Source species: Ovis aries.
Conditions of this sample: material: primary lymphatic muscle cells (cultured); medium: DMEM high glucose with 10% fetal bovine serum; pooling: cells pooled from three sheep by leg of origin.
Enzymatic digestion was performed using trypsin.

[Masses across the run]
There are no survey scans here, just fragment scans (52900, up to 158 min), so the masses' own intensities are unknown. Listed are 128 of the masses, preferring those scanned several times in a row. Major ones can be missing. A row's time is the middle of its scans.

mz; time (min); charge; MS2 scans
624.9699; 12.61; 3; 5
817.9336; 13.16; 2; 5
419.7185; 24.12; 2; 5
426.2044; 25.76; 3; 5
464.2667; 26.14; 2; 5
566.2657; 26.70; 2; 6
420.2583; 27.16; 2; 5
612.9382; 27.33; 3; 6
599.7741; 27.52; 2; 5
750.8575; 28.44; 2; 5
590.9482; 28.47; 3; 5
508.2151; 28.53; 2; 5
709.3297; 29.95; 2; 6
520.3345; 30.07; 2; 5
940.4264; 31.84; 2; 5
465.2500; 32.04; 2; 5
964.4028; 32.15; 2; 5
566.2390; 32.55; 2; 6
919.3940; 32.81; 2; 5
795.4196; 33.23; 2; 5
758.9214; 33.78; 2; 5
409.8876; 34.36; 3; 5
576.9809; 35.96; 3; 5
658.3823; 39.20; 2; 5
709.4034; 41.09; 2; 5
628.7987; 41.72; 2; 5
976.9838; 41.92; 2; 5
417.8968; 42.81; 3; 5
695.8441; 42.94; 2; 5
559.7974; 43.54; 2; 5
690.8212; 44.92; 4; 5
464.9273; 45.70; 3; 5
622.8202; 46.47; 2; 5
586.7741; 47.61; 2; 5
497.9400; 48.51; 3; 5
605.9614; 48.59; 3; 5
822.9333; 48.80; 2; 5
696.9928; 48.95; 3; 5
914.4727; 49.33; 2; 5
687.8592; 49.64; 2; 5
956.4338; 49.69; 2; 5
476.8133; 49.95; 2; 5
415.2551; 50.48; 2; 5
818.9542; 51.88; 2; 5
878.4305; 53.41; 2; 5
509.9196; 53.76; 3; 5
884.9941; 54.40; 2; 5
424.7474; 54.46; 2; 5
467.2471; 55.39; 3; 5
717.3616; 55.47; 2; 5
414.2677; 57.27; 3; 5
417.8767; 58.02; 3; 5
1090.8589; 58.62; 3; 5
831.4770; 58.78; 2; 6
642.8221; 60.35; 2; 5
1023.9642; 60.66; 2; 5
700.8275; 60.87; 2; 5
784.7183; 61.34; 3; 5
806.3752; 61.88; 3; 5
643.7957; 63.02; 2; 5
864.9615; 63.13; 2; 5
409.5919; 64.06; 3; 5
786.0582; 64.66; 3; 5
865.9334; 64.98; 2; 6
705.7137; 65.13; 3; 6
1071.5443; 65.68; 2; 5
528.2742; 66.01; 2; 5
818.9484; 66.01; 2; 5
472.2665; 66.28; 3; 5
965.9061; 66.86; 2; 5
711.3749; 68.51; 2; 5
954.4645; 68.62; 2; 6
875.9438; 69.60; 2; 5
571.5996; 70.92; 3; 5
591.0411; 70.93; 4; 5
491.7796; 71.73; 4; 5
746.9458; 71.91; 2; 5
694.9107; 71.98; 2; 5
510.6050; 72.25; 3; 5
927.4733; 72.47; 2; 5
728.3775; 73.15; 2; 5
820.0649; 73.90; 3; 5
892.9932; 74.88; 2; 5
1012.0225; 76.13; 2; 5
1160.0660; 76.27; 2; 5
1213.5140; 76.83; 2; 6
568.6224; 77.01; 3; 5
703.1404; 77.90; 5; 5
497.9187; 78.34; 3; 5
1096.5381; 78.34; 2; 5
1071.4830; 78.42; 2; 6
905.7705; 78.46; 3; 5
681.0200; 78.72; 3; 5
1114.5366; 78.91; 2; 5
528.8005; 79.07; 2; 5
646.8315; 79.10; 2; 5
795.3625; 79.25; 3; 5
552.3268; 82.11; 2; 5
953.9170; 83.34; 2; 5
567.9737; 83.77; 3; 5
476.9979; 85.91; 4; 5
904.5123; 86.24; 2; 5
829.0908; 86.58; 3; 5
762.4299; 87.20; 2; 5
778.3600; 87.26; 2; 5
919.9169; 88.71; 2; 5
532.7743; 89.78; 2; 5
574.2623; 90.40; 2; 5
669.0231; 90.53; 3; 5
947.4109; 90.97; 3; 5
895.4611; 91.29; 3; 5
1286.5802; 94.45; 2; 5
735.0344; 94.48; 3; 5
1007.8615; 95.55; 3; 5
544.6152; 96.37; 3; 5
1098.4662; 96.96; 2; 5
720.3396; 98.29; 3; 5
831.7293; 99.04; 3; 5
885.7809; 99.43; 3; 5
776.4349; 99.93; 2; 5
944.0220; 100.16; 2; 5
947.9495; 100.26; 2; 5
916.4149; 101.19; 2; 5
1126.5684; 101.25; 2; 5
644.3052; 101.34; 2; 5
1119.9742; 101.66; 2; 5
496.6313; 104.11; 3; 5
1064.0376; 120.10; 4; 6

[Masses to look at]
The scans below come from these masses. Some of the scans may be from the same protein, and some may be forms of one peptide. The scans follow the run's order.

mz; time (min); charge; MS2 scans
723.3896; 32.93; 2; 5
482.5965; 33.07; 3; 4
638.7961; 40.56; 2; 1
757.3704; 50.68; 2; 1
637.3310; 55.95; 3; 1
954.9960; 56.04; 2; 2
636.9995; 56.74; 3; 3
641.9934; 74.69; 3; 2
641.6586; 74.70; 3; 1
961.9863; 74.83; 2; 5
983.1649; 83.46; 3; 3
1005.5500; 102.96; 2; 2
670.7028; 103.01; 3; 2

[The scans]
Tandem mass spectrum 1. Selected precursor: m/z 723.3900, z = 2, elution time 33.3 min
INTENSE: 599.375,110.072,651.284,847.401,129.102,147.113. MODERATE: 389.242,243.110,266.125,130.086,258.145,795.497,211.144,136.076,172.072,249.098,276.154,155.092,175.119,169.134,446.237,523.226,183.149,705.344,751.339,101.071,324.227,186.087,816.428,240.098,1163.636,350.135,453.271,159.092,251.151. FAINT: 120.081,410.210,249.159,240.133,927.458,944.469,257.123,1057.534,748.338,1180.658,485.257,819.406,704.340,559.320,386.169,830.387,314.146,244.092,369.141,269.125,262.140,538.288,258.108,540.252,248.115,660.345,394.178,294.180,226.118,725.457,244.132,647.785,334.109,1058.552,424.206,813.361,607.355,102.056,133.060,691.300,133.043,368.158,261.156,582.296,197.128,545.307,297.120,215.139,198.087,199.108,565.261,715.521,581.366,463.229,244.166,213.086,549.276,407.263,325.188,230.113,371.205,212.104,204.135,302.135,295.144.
Assigned peaks: y_1 = 147.113 | y_2 = 276.154 | y_3 = 389.242 | y_5 = 599.375 | y_7 = 795.497 | y_10 = 1180.658 | b_2 = 266.125 | b_3 = 394.178 | b_4 = 523.226 | b_5 = 651.284 | b_6 = 748.338 | b_7 = 847.401 | b_7++ = 424.206 | b_9 = 1057.534 | y_1-H2O = 129.102 | y_1-NH3 = 130.086 | y_2-H2O = 258.145 | y_5-H2O = 581.366 | y_8-H2O++ = 453.271 | y_10-NH3 = 1163.636 | b_2-H2O = 248.115 | b_2-NH3 = 249.098 | b_7-NH3 = 830.387 | a_7 = 819.406 | int. PV-CO = 169.134 | int. PI-CO = 183.149 | int. PV = 197.128 | int. PI = 211.144 | int. QP = 226.118 | int. QE-CO = 230.113 | int. QE-H2O = 240.098 | int. QQ = 257.123 | int. QE = 258.108 | int. PVP = 294.180 | int. PIL = 324.227 | int. QPV = 325.188 | int. QQE-H2O = 368.158 | int. QQE = 386.169 | int. PVPI = 407.263 | immonium Q = 101.071 | immonium E = 102.056 | immonium H = 110.072
What it could be:
- HQQEQPVPILEK: almost certain, 99%
From: Fatty acid synthase (FASN, A0AC11CTH7)

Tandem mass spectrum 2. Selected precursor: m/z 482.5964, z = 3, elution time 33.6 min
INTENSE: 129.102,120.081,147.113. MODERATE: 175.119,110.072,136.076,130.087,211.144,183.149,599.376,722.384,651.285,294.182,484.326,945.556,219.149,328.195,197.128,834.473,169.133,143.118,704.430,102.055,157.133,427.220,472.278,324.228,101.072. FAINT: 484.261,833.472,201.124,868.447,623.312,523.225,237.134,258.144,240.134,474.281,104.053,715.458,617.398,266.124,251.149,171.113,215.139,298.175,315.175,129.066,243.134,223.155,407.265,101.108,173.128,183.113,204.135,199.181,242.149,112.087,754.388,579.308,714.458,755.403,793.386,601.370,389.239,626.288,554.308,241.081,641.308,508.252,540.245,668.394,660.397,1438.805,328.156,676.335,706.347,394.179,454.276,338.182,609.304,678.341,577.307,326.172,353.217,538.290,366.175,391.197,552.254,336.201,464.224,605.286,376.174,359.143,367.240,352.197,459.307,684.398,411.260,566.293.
The same neutral mass as scan 1, in a different charge state and at about the same time. Recurring here: that scan's b_2, b_3, b_4, b_5, y_1, y_3 and y_5.
Assigned peaks: y_1 = 147.113 | y_3 = 389.239 | y_5 = 599.376 | b_2 = 266.124 | b_3 = 394.179 | b_4 = 523.225 | b_5 = 651.285 | y_1-H2O = 129.102 | y_1-NH3 = 130.087 | y_2-H2O = 258.144 | b_3-H2O = 376.174 | b_8-NH3++ = 464.224 | b_10-NH3++ = 577.307 | immonium Q = 101.072 | immonium K = 101.108 | immonium E = 102.055 | immonium H = 110.072
What it could be:
- HQQEQPVPILEK: almost certain, 99%
From: Fatty acid synthase (FASN, A0AC11CTH7)

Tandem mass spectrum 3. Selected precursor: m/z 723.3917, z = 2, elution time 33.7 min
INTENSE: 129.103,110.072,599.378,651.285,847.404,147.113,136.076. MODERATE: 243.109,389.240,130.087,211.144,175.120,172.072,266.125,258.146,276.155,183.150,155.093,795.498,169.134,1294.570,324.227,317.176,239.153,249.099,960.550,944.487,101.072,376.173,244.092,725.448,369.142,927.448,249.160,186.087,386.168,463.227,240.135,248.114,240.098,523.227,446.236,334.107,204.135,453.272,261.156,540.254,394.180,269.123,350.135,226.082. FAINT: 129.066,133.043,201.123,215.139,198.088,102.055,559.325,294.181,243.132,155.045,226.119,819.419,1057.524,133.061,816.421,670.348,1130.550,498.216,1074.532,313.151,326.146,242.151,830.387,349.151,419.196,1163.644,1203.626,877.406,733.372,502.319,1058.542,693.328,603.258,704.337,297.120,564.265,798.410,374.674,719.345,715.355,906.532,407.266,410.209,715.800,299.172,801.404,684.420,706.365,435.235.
Same neutral mass as scan 2, at another charge and at about the same time. The peaks in common include that scan's b_2, b_3, b_4, b_5, y_1, y_3 and y_5.
Assigned peaks: y_1 = 147.113 | y_2 = 276.155 | y_3 = 389.240 | y_4 = 502.319 | y_5 = 599.378 | y_7 = 795.498 | b_2 = 266.125 | b_3 = 394.180 | b_4 = 523.227 | b_5 = 651.285 | b_6++ = 374.674 | b_7 = 847.404 | y_1-H2O = 129.103 | y_1-NH3 = 130.087 | y_2-H2O = 258.146 | y_8-NH3 = 906.532 | y_8-H2O++ = 453.272 | y_10-NH3 = 1163.644 | b_2-H2O = 248.114 | b_2-NH3 = 249.099 | b_3-H2O = 376.173 | b_7-NH3 = 830.387 | int. PI-CO = 183.150 | int. PI = 211.144 | int. LE-CO = 215.139 | int. QP = 226.119 | int. LE = 243.132 | int. PVP = 294.181 | int. PIL = 324.227 | int. QQE = 386.168 | int. PVPI = 407.266 | immonium Q = 101.072 | immonium E = 102.055 | immonium H = 110.072
What it could be:
- HQQEQPVPILEK: almost certain, 99%
From: Fatty acid synthase (FASN, A0AC11CTH7)

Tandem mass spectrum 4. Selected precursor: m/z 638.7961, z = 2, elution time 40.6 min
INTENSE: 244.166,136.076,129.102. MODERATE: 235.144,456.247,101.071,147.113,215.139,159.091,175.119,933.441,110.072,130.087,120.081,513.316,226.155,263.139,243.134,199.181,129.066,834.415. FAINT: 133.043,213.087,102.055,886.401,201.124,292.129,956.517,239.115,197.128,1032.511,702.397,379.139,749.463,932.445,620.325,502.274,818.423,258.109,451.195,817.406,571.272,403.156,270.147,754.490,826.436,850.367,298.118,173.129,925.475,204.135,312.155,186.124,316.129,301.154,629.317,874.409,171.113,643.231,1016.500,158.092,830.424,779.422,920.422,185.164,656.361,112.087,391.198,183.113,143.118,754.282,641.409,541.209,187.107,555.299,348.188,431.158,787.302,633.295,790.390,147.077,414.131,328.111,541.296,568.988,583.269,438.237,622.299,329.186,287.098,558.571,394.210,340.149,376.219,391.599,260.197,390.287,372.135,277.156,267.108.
Assigned peaks: y_1 = 147.113 | y_2 = 244.166 | y_4 = 456.247 | y_5 = 571.272 | y_7 = 886.401 | b_2 = 263.139 | b_3 = 391.198 | y_1-H2O = 129.102 | y_1-NH3 = 130.087 | y_2-H2O = 226.155 | y_4-H2O = 438.237 | a_2 = 235.144 | int. DPD = 328.111 | int. WED = 431.158 | immonium Q = 101.071 | immonium E = 102.055 | immonium Y = 136.076 | immonium W = 159.091
What it could be:
- VYQWEDPDPK: almost certain, 99%
From: Fatty acid synthase (FASN, A0AC11CTH7)

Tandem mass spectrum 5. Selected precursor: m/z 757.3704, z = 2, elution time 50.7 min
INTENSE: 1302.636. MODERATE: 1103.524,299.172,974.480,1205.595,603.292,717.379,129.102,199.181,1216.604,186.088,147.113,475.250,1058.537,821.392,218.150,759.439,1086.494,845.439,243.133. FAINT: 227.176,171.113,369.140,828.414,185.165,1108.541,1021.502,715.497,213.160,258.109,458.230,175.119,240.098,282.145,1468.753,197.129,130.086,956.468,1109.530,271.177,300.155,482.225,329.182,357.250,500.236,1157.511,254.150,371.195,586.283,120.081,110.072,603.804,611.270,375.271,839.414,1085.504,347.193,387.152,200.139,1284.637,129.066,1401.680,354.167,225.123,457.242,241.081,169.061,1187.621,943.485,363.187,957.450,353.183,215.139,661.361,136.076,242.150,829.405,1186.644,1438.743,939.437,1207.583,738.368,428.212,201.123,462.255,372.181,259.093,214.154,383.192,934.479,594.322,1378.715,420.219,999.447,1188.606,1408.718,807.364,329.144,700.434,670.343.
Assigned peaks: y_1 = 147.113 | y_3 = 363.187 | y_4 = 462.255 | y_6 = 738.368 | y_7 = 839.414 | y_7++ = 420.219 | y_8 = 999.447 | y_8++ = 500.236 | y_9 = 1086.494 | y_10 = 1157.511 | b_2 = 227.176 | y_1-H2O = 129.102 | y_1-NH3 = 130.086 | y_7-H2O = 821.392 | a_2 = 199.181 | immonium F = 120.081
What it could be:
- LLEASC[Carbamidomethyl]TFEVSEK picked at isotope +1: highly likely, 90%
From: Fatty acid synthase (FASN, A0AC11CTH7)

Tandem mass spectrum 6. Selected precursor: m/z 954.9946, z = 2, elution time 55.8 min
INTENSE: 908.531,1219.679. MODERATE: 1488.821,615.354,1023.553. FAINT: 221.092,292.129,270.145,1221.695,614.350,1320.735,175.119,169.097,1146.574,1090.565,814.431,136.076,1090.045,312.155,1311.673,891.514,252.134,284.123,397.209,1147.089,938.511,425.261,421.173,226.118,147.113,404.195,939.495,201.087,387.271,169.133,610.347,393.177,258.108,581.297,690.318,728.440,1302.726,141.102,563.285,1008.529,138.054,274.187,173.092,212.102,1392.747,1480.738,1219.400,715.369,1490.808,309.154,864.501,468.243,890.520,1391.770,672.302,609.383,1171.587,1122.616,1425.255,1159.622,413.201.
Assigned peaks: y_1 = 175.119 | y_3 = 425.261 | y_5 = 609.383 | y_8 = 908.531 | y_9 = 1023.553 | y_10 = 1122.616 | y_11 = 1219.679 | y_11++ = 610.347 | y_12 = 1320.735 | y_13 = 1391.770 | y_14 = 1488.821 | b_2 = 221.092 | b_3 = 292.129 | b_4 = 421.173 | b_7 = 690.318 | y_8-H2O = 890.520 | y_8-NH3 = 891.514 | y_12-H2O = 1302.726 | b_7-H2O = 672.302 | a_4 = 393.177 | int. PA-CO = 141.102 | int. PA = 169.097 | int. AT = 173.092 | int. AE = 201.087 | int. PAT-H2O = 252.134 | int. GAE = 258.108 | int. PAT = 270.145 | int. PVD = 312.155 | int. TPVD = 413.201 | int. PATPVD = 581.297 | immonium Y = 136.076
What it could be:
- YGAEPATPVDPTTAIHLR: almost certain, 99%
From: Fatty acid synthase (FASN, A0AC11CTH7)

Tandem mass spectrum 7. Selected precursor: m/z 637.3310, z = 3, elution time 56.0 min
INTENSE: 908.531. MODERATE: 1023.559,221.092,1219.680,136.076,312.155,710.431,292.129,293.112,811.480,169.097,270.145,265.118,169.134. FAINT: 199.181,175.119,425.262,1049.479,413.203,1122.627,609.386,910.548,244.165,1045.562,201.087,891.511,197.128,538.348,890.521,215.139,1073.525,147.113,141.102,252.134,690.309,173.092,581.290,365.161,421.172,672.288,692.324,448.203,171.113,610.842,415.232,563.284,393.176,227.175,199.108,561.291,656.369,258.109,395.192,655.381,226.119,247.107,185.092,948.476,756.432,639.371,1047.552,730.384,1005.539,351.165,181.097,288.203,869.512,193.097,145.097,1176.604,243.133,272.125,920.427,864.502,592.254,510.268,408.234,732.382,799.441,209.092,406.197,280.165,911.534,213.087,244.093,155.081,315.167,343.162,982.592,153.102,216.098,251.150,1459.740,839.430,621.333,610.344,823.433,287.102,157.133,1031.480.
Assigned peaks: y_1 = 175.119 | y_2 = 288.203 | y_3 = 425.262 | y_4 = 538.348 | y_5 = 609.386 | y_6 = 710.431 | y_7 = 811.480 | y_8 = 908.531 | y_9 = 1023.559 | y_10 = 1122.627 | y_11 = 1219.680 | y_11++ = 610.344 | b_2 = 221.092 | b_3 = 292.129 | b_4 = 421.172 | b_7 = 690.309 | y_3-NH3 = 408.234 | y_8-H2O = 890.521 | y_8-NH3 = 891.511 | y_9-H2O = 1005.539 | a_2 = 193.097 | a_4 = 393.176 | int. PA-CO = 141.102 | int. AT-CO = 145.097 | int. AT-H2O = 155.081 | int. PA = 169.097 | int. PV-CO = 169.134 | int. TP-CO = 171.113 | int. AT = 173.092 | int. TP-H2O = 181.097 | int. DP-CO = 185.092 | int. PV = 197.128 | int. TP = 199.108 | int. AE = 201.087 | int. DP = 213.087 | int. IH = 251.150 | int. PAT-H2O = 252.134 | int. GAE = 258.109 | int. PAT = 270.145 | int. PVD = 312.155 | int. TPVD = 413.203 | int. PATPVD = 581.290 | int. PTTAIH = 621.333 | immonium Y = 136.076 | y_11++ isotope = 610.842
What it could be:
- YGAEPATPVDPTTAIHLR picked at isotope +1: almost certain, 99%
From: Fatty acid synthase (FASN, A0AC11CTH7)

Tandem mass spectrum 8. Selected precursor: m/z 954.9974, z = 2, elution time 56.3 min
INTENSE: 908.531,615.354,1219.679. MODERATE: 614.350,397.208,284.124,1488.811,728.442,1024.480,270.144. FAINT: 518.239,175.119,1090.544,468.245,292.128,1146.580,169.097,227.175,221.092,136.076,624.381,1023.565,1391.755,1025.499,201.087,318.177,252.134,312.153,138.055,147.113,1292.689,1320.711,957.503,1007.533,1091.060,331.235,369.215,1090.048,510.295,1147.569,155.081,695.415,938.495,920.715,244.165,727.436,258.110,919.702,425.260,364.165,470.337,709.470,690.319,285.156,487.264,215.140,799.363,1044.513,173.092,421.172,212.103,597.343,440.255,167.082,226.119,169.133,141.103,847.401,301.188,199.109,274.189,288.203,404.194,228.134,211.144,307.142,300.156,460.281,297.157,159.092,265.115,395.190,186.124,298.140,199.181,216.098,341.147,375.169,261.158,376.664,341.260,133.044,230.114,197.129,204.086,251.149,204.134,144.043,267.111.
Same precursor as scan 6. Recurring here: that scan's y_1, y_3, y_8, y_9, y_11, y_12, y_13 and y_14.
Assigned peaks: y_1 = 175.119 | y_2 = 288.203 | y_3 = 425.260 | y_8 = 908.531 | y_9 = 1023.565 | y_11 = 1219.679 | y_12 = 1320.711 | y_13 = 1391.755 | y_14 = 1488.811 | b_2 = 221.092 | b_3 = 292.128 | b_4 = 421.172 | b_7 = 690.319 | int. PAT-H2O = 252.134 | int. GAE = 258.110 | int. PAT = 270.144 | int. AEP = 298.140 | int. PTT = 300.156 | int. PVD = 312.153 | int. ATPV = 369.215 | immonium Y = 136.076
What it could be:
- YGAEPATPVDPTTAIHLR: almost certain, 99%
From: Fatty acid synthase (FASN, A0AC11CTH7)

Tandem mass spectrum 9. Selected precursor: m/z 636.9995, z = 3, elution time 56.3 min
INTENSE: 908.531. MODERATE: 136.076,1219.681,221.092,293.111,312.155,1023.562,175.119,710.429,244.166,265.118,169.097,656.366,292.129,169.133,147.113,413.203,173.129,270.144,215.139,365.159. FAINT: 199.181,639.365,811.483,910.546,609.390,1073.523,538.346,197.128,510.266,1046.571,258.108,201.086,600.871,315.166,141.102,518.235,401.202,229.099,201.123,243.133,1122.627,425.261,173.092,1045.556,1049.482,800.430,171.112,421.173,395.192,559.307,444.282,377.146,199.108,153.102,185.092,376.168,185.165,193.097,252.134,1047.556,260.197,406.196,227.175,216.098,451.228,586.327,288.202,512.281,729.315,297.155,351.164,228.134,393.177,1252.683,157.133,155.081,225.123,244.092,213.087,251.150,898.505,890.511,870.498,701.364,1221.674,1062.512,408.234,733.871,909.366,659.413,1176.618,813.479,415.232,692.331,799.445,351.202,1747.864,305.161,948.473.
The same neutral mass as scan 6, in a different charge state. Shared peaks include scan 6's b_4, y_1, y_3, y_5, y_8, y_9, y_10 and y_11.
Assigned peaks: y_1 = 175.119 | y_2 = 288.202 | y_3 = 425.261 | y_4 = 538.346 | y_5 = 609.390 | y_6 = 710.429 | y_7 = 811.483 | y_8 = 908.531 | y_9 = 1023.562 | y_9++ = 512.281 | y_10 = 1122.627 | y_11 = 1219.681 | b_2 = 221.092 | b_3 = 292.129 | b_4 = 421.173 | y_3-NH3 = 408.234 | y_8-H2O = 890.511 | y_15-H2O++ = 800.430 | a_2 = 193.097 | a_4 = 393.177 | int. PA-CO = 141.102 | int. AT-H2O = 155.081 | int. PA = 169.097 | int. PV-CO = 169.133 | int. TP-CO = 171.112 | int. AT = 173.092 | int. DP-CO = 185.092 | int. PV = 197.128 | int. TP = 199.108 | int. AE = 201.086 | int. DP = 213.087 | int. IH = 251.150 | int. PAT-H2O = 252.134 | int. GAE = 258.108 | int. PAT = 270.144 | int. PVD = 312.155 | int. TPVD = 413.203 | immonium Y = 136.076
What it could be:
- YGAEPATPVDPTTAIHLR: almost certain, 99%
From: Fatty acid synthase (FASN, A0AC11CTH7)

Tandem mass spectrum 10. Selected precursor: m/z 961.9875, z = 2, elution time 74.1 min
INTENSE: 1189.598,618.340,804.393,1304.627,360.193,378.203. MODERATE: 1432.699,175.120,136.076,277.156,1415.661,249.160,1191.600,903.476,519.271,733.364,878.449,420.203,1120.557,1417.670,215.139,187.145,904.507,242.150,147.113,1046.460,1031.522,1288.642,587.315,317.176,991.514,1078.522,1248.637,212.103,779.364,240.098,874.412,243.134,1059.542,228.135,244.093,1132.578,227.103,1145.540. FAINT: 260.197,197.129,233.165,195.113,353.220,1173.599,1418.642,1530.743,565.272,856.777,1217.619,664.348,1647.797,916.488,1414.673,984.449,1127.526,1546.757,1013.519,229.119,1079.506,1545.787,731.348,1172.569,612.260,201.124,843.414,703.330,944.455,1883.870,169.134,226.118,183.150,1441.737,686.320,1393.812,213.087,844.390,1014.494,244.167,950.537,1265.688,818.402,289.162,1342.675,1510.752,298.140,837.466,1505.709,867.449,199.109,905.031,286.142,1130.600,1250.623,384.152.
Assigned peaks: y_1 = 175.120 | y_2 = 289.162 | y_3 = 420.203 | y_4 = 519.271 | y_5 = 618.340 | y_6 = 733.364 | y_7 = 804.393 | y_8 = 903.476 | y_9 = 1031.522 | y_10 = 1132.578 | y_11 = 1189.598 | y_12 = 1304.627 | y_13 = 1432.699 | y_14 = 1545.787 | b_2 = 277.156 | b_3 = 378.203 | y_9-H2O = 1013.519 | y_9-NH3 = 1014.494 | y_11-NH3 = 1172.569 | y_13-H2O = 1414.673 | y_13-NH3 = 1415.661 | b_3-H2O = 360.193 | a_2 = 249.160 | int. TL-CO = 187.145 | int. TL-H2O = 197.129 | int. TL = 215.139 | int. QV = 228.135 | int. LQ = 242.150 | int. QD = 244.093 | int. VAD = 286.142 | immonium Y = 136.076
What it could be:
- LYTLQDGTQVADVVMNR: almost certain, 99%
From: Fatty acid synthase (FASN, A0AC11CTH7)

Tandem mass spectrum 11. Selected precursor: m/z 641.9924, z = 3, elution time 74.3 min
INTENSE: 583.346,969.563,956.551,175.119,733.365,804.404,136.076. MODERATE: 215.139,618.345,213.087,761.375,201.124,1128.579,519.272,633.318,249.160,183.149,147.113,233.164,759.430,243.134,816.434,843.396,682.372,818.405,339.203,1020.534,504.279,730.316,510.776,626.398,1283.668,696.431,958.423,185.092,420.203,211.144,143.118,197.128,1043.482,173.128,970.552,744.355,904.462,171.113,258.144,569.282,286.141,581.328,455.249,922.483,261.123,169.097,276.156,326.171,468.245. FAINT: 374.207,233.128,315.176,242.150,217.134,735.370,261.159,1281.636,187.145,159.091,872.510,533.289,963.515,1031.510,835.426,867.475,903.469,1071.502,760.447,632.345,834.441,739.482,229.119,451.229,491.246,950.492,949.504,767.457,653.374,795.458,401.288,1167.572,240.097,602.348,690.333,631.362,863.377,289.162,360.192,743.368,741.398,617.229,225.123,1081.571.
Assigned peaks: y_1 = 175.119 | y_2 = 289.162 | y_3 = 420.203 | y_4 = 519.272 | y_5 = 618.345 | y_6 = 733.365 | y_7 = 804.404 | y_8 = 903.469 | b_3-H2O = 360.192 | a_2 = 249.160 | immonium Y = 136.076
What it could be:
- LYTLQDGTQVADVVMNR picked at isotope +1: highly likely, 90%
- LTYLQDGTQVADVVMNR picked at isotope +1: less likely, 5%
From: Fatty acid synthase (FASN, A0AC11CTH7)

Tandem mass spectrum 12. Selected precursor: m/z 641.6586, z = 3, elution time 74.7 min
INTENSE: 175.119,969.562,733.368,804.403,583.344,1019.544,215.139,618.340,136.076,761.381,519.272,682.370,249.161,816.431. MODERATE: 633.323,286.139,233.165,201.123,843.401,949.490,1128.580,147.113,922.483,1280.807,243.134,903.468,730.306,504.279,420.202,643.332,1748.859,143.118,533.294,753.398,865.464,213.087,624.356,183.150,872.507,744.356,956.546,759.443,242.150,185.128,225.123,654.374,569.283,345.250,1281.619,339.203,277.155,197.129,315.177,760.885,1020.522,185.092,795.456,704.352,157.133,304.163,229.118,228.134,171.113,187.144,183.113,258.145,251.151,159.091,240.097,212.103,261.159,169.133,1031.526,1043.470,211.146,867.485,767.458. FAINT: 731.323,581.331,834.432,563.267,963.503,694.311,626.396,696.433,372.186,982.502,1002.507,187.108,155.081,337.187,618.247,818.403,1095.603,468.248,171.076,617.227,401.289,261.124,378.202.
Same neutral mass as scan 10, in a different charge state. Shared peaks include that scan's y_1, y_3, y_4, y_5, y_6, y_7, y_8 and y_9.
Assigned peaks: y_1 = 175.119 | y_3 = 420.202 | y_4 = 519.272 | y_5 = 618.340 | y_6 = 733.368 | y_7 = 804.403 | y_8 = 903.468 | y_9 = 1031.526 | b_2 = 277.155 | b_3 = 378.202 | b_16 = 1748.859 | a_2 = 249.161 | int. VAD = 286.139 | immonium Y = 136.076
What it could be:
- LYTLQDGTQVADVVMNR: almost certain, 99%
From: Fatty acid synthase (FASN, A0AC11CTH7)

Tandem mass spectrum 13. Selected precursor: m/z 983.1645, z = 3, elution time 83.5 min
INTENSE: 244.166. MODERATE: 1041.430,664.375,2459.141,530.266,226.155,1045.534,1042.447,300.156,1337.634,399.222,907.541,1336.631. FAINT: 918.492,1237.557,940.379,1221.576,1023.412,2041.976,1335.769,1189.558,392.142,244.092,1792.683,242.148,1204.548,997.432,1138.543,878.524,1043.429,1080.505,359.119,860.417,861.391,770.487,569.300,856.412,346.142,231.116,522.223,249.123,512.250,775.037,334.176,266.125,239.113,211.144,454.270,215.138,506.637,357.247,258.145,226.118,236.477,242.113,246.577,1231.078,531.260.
Assigned peaks: y_2 = 244.166 | y_3 = 357.247 | y_7 = 770.487 | y_8 = 907.541 | y_8++ = 454.270 | y_12 = 1335.769 | b_3 = 300.156 | b_8 = 940.379 | b_9 = 1041.430 | b_11 = 1237.557 | b_12 = 1336.631 | y_2-H2O = 226.155 | b_9-H2O = 1023.412 | b_19-H2O++ = 1080.505 | b_22-NH3++ = 1231.078 | int. LP = 211.144 | int. TL = 215.138 | int. HT = 239.113 | int. DQ = 244.092 | int. HQ = 266.125 | int. DQD = 359.119 | b_12 isotope = 1337.634
What it could be:
- ALDQDMEHTPVVFEDVTLHQATLLPK: highly likely, 90%
From: Fatty acid synthase (FASN, A0AC11CTH7)

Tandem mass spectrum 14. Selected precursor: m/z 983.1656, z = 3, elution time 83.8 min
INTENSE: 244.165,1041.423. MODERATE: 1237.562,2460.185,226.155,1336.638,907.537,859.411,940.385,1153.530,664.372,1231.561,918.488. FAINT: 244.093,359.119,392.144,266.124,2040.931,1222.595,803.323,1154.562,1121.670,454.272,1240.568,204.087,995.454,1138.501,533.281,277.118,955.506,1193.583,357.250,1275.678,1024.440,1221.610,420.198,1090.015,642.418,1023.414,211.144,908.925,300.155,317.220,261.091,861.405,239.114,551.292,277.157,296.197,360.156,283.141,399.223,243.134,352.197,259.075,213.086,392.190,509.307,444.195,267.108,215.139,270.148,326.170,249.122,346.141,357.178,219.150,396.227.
Same precursor as scan 13 and at about the same time. Recurring here: that scan's b_8, b_9, b_11, b_12, y_2, y_3, y_8 and y_8++.
Assigned peaks: y_2 = 244.165 | y_3 = 357.250 | y_6 = 642.418 | y_8 = 907.537 | y_8++ = 454.272 | y_10 = 1121.670 | b_3 = 300.155 | b_7 = 803.323 | b_8 = 940.385 | b_9 = 1041.423 | b_11 = 1237.562 | b_12 = 1336.638 | b_18 = 2040.931 | b_20++ = 1153.530 | y_2-H2O = 226.155 | b_9-H2O = 1023.414 | int. LP = 211.144 | int. TL = 215.139 | int. HT = 239.114 | int. DQ = 244.093 | int. FE-CO = 249.122 | int. ME = 261.091 | int. HQ = 266.124 | int. EH = 267.108 | int. FE = 277.118 | int. PVV = 296.197 | int. TLH = 352.197 | int. LDQ = 357.178 | int. DQD = 359.119 | int. FED = 392.144
What it could be:
- ALDQDMEHTPVVFEDVTLHQATLLPK: highly likely, 90%
From: Fatty acid synthase (FASN, A0AC11CTH7)

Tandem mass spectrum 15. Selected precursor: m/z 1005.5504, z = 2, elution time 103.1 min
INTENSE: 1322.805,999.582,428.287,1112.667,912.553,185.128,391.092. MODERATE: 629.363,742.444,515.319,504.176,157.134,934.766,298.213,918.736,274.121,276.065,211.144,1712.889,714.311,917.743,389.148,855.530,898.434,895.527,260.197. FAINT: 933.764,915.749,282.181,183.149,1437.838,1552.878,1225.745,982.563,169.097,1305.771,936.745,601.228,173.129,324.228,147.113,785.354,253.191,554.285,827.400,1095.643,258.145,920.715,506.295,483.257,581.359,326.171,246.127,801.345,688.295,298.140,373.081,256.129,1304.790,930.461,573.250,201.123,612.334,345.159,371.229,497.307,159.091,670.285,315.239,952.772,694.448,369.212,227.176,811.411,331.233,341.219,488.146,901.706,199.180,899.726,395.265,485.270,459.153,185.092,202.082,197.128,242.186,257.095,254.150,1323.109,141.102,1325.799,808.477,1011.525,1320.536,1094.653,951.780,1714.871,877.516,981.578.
Assigned peaks: y_1 = 147.113 | y_2 = 260.197 | y_3 = 331.233 | y_4 = 428.287 | y_5 = 515.319 | y_6 = 629.363 | y_7 = 742.444 | y_8 = 855.530 | y_9 = 912.553 | y_10 = 999.582 | y_11 = 1112.667 | y_12 = 1225.745 | y_13 = 1322.805 | y_14 = 1437.838 | y_16 = 1712.889 | b_2 = 185.128 | b_3 = 298.213 | b_6 = 688.295 | b_7 = 785.354 | b_8 = 898.434 | b_9 = 1011.525 | y_2-H2O = 242.186 | y_5-H2O = 497.307 | y_6-NH3 = 612.334 | y_9-NH3 = 895.527 | y_10-H2O = 981.578 | y_10-NH3 = 982.563 | y_11-H2O = 1094.653 | y_11-NH3 = 1095.643 | y_13-H2O = 1304.790 | y_13-NH3 = 1305.771 | b_6-H2O = 670.285 | a_2 = 157.134 | int. PA-CO = 141.102 | int. PA = 169.097 | int. LS-CO = 173.129 | int. PL-CO = 183.149 | int. SP = 185.092 | int. LL-CO = 199.180 | int. LS = 201.123 | int. NS = 202.082 | int. PL = 211.144 | int. LL = 227.176 | int. LC[Carbamidomethyl]-CO = 246.127 | int. SPA = 256.129 | int. LSG = 258.145 | int. LC[Carbamidomethyl] = 274.121 | int. C[Carbamidomethyl]D = 276.065 | int. PAL = 282.181 | int. PLL = 324.228 | int. DPL = 326.171 | int. LLN = 341.219 | int. SPAL = 369.212 | int. LLSG = 371.229 | int. LC[Carbamidomethyl]D = 389.148 | int. C[Carbamidomethyl]DD = 391.092 | int. C[Carbamidomethyl]DDP = 488.146 | int. LC[Carbamidomethyl]DD = 504.176
What it could be:
- ALLC[Carbamidomethyl]DDPLLSGLLNSPALK: almost certain, 99%
From: Fatty acid synthase (FASN, A0AC11CTH7)

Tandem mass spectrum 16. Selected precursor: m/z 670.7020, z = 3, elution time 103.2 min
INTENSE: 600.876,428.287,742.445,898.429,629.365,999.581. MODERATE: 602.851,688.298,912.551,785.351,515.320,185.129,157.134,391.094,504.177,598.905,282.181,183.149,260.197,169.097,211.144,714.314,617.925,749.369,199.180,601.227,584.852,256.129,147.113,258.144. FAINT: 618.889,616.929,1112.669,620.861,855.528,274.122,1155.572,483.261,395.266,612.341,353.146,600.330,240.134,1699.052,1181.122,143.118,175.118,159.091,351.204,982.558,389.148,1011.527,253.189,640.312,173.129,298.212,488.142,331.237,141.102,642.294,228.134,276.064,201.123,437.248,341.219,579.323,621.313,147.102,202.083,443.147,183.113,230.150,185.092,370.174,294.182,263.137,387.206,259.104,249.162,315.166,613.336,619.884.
The same neutral mass as scan 15, at another charge and at about the same time. Recurring here: scan 15's y_4, y_5, y_6, y_7, y_8, y_9, y_10 and y_11.
Assigned peaks: y_1 = 147.113 | y_2 = 260.197 | y_3 = 331.237 | y_4 = 428.287 | y_5 = 515.320 | y_6 = 629.365 | y_7 = 742.445 | y_8 = 855.528 | y_9 = 912.551 | y_10 = 999.581 | y_11 = 1112.669 | b_2 = 185.129 | b_3 = 298.212 | b_6 = 688.298 | b_7 = 785.351 | b_8 = 898.429 | b_9 = 1011.527 | b_11 = 1155.572 | y_6-NH3 = 612.341 | y_10-NH3 = 982.558 | a_2 = 157.134 | int. PA-CO = 141.102 | int. PA = 169.097 | int. LS-CO = 173.129 | int. LS-H2O = 183.113 | int. PL-CO = 183.149 | int. SP = 185.092 | int. LS = 201.123 | int. NS = 202.083 | int. PL = 211.144 | int. LN = 228.134 | int. LSG-H2O = 240.134 | int. SPA = 256.129 | int. LSG = 258.144 | int. LC[Carbamidomethyl] = 274.122 | int. C[Carbamidomethyl]D = 276.064 | int. PAL = 282.181 | int. LNS = 315.166 | int. LLN = 341.219 | int. NSPA = 370.174 | int. LLC[Carbamidomethyl] = 387.206 | int. LC[Carbamidomethyl]D = 389.148 | int. C[Carbamidomethyl]DD = 391.094 | int. C[Carbamidomethyl]DDP = 488.142 | int. LC[Carbamidomethyl]DD = 504.177
What it could be:
- ALLC[Carbamidomethyl]DDPLLSGLLNSPALK: almost certain, 99%
From: Fatty acid synthase (FASN, A0AC11CTH7)

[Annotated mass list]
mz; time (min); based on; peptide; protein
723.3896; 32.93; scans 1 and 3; HQQEQPVPILEK; FASN
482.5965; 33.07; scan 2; HQQEQPVPILEK; FASN
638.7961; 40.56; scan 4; VYQWEDPDPK; FASN
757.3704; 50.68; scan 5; LLEASC[Carbamidomethyl]TFEVSEK picked at isotope +1; FASN
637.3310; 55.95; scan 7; YGAEPATPVDPTTAIHLR picked at isotope +1; FASN
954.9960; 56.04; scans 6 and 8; YGAEPATPVDPTTAIHLR; FASN
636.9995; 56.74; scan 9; YGAEPATPVDPTTAIHLR; FASN
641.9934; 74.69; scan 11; LYTLQDGTQVADVVMNR picked at isotope +1; FASN
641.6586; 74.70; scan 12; LYTLQDGTQVADVVMNR; FASN
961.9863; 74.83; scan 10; LYTLQDGTQVADVVMNR; FASN
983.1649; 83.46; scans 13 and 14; ALDQDMEHTPVVFEDVTLHQATLLPK; FASN
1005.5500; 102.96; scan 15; ALLC[Carbamidomethyl]DDPLLSGLLNSPALK; FASN
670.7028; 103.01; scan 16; ALLC[Carbamidomethyl]DDPLLSGLLNSPALK; FASN

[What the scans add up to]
- Scans 1, 2, 3, 4, 5, 6, 7, 8, 9, 10, 11, 12, 13, 14, 15 and 16: 7 peptides of Fatty acid synthase (FASN, A0AC11CTH7). These scans cover residues 911-936, 946-958, 967-976, 982-999, 1079-1095, 1118-1129 and 1220-1238 of its 2524 residues.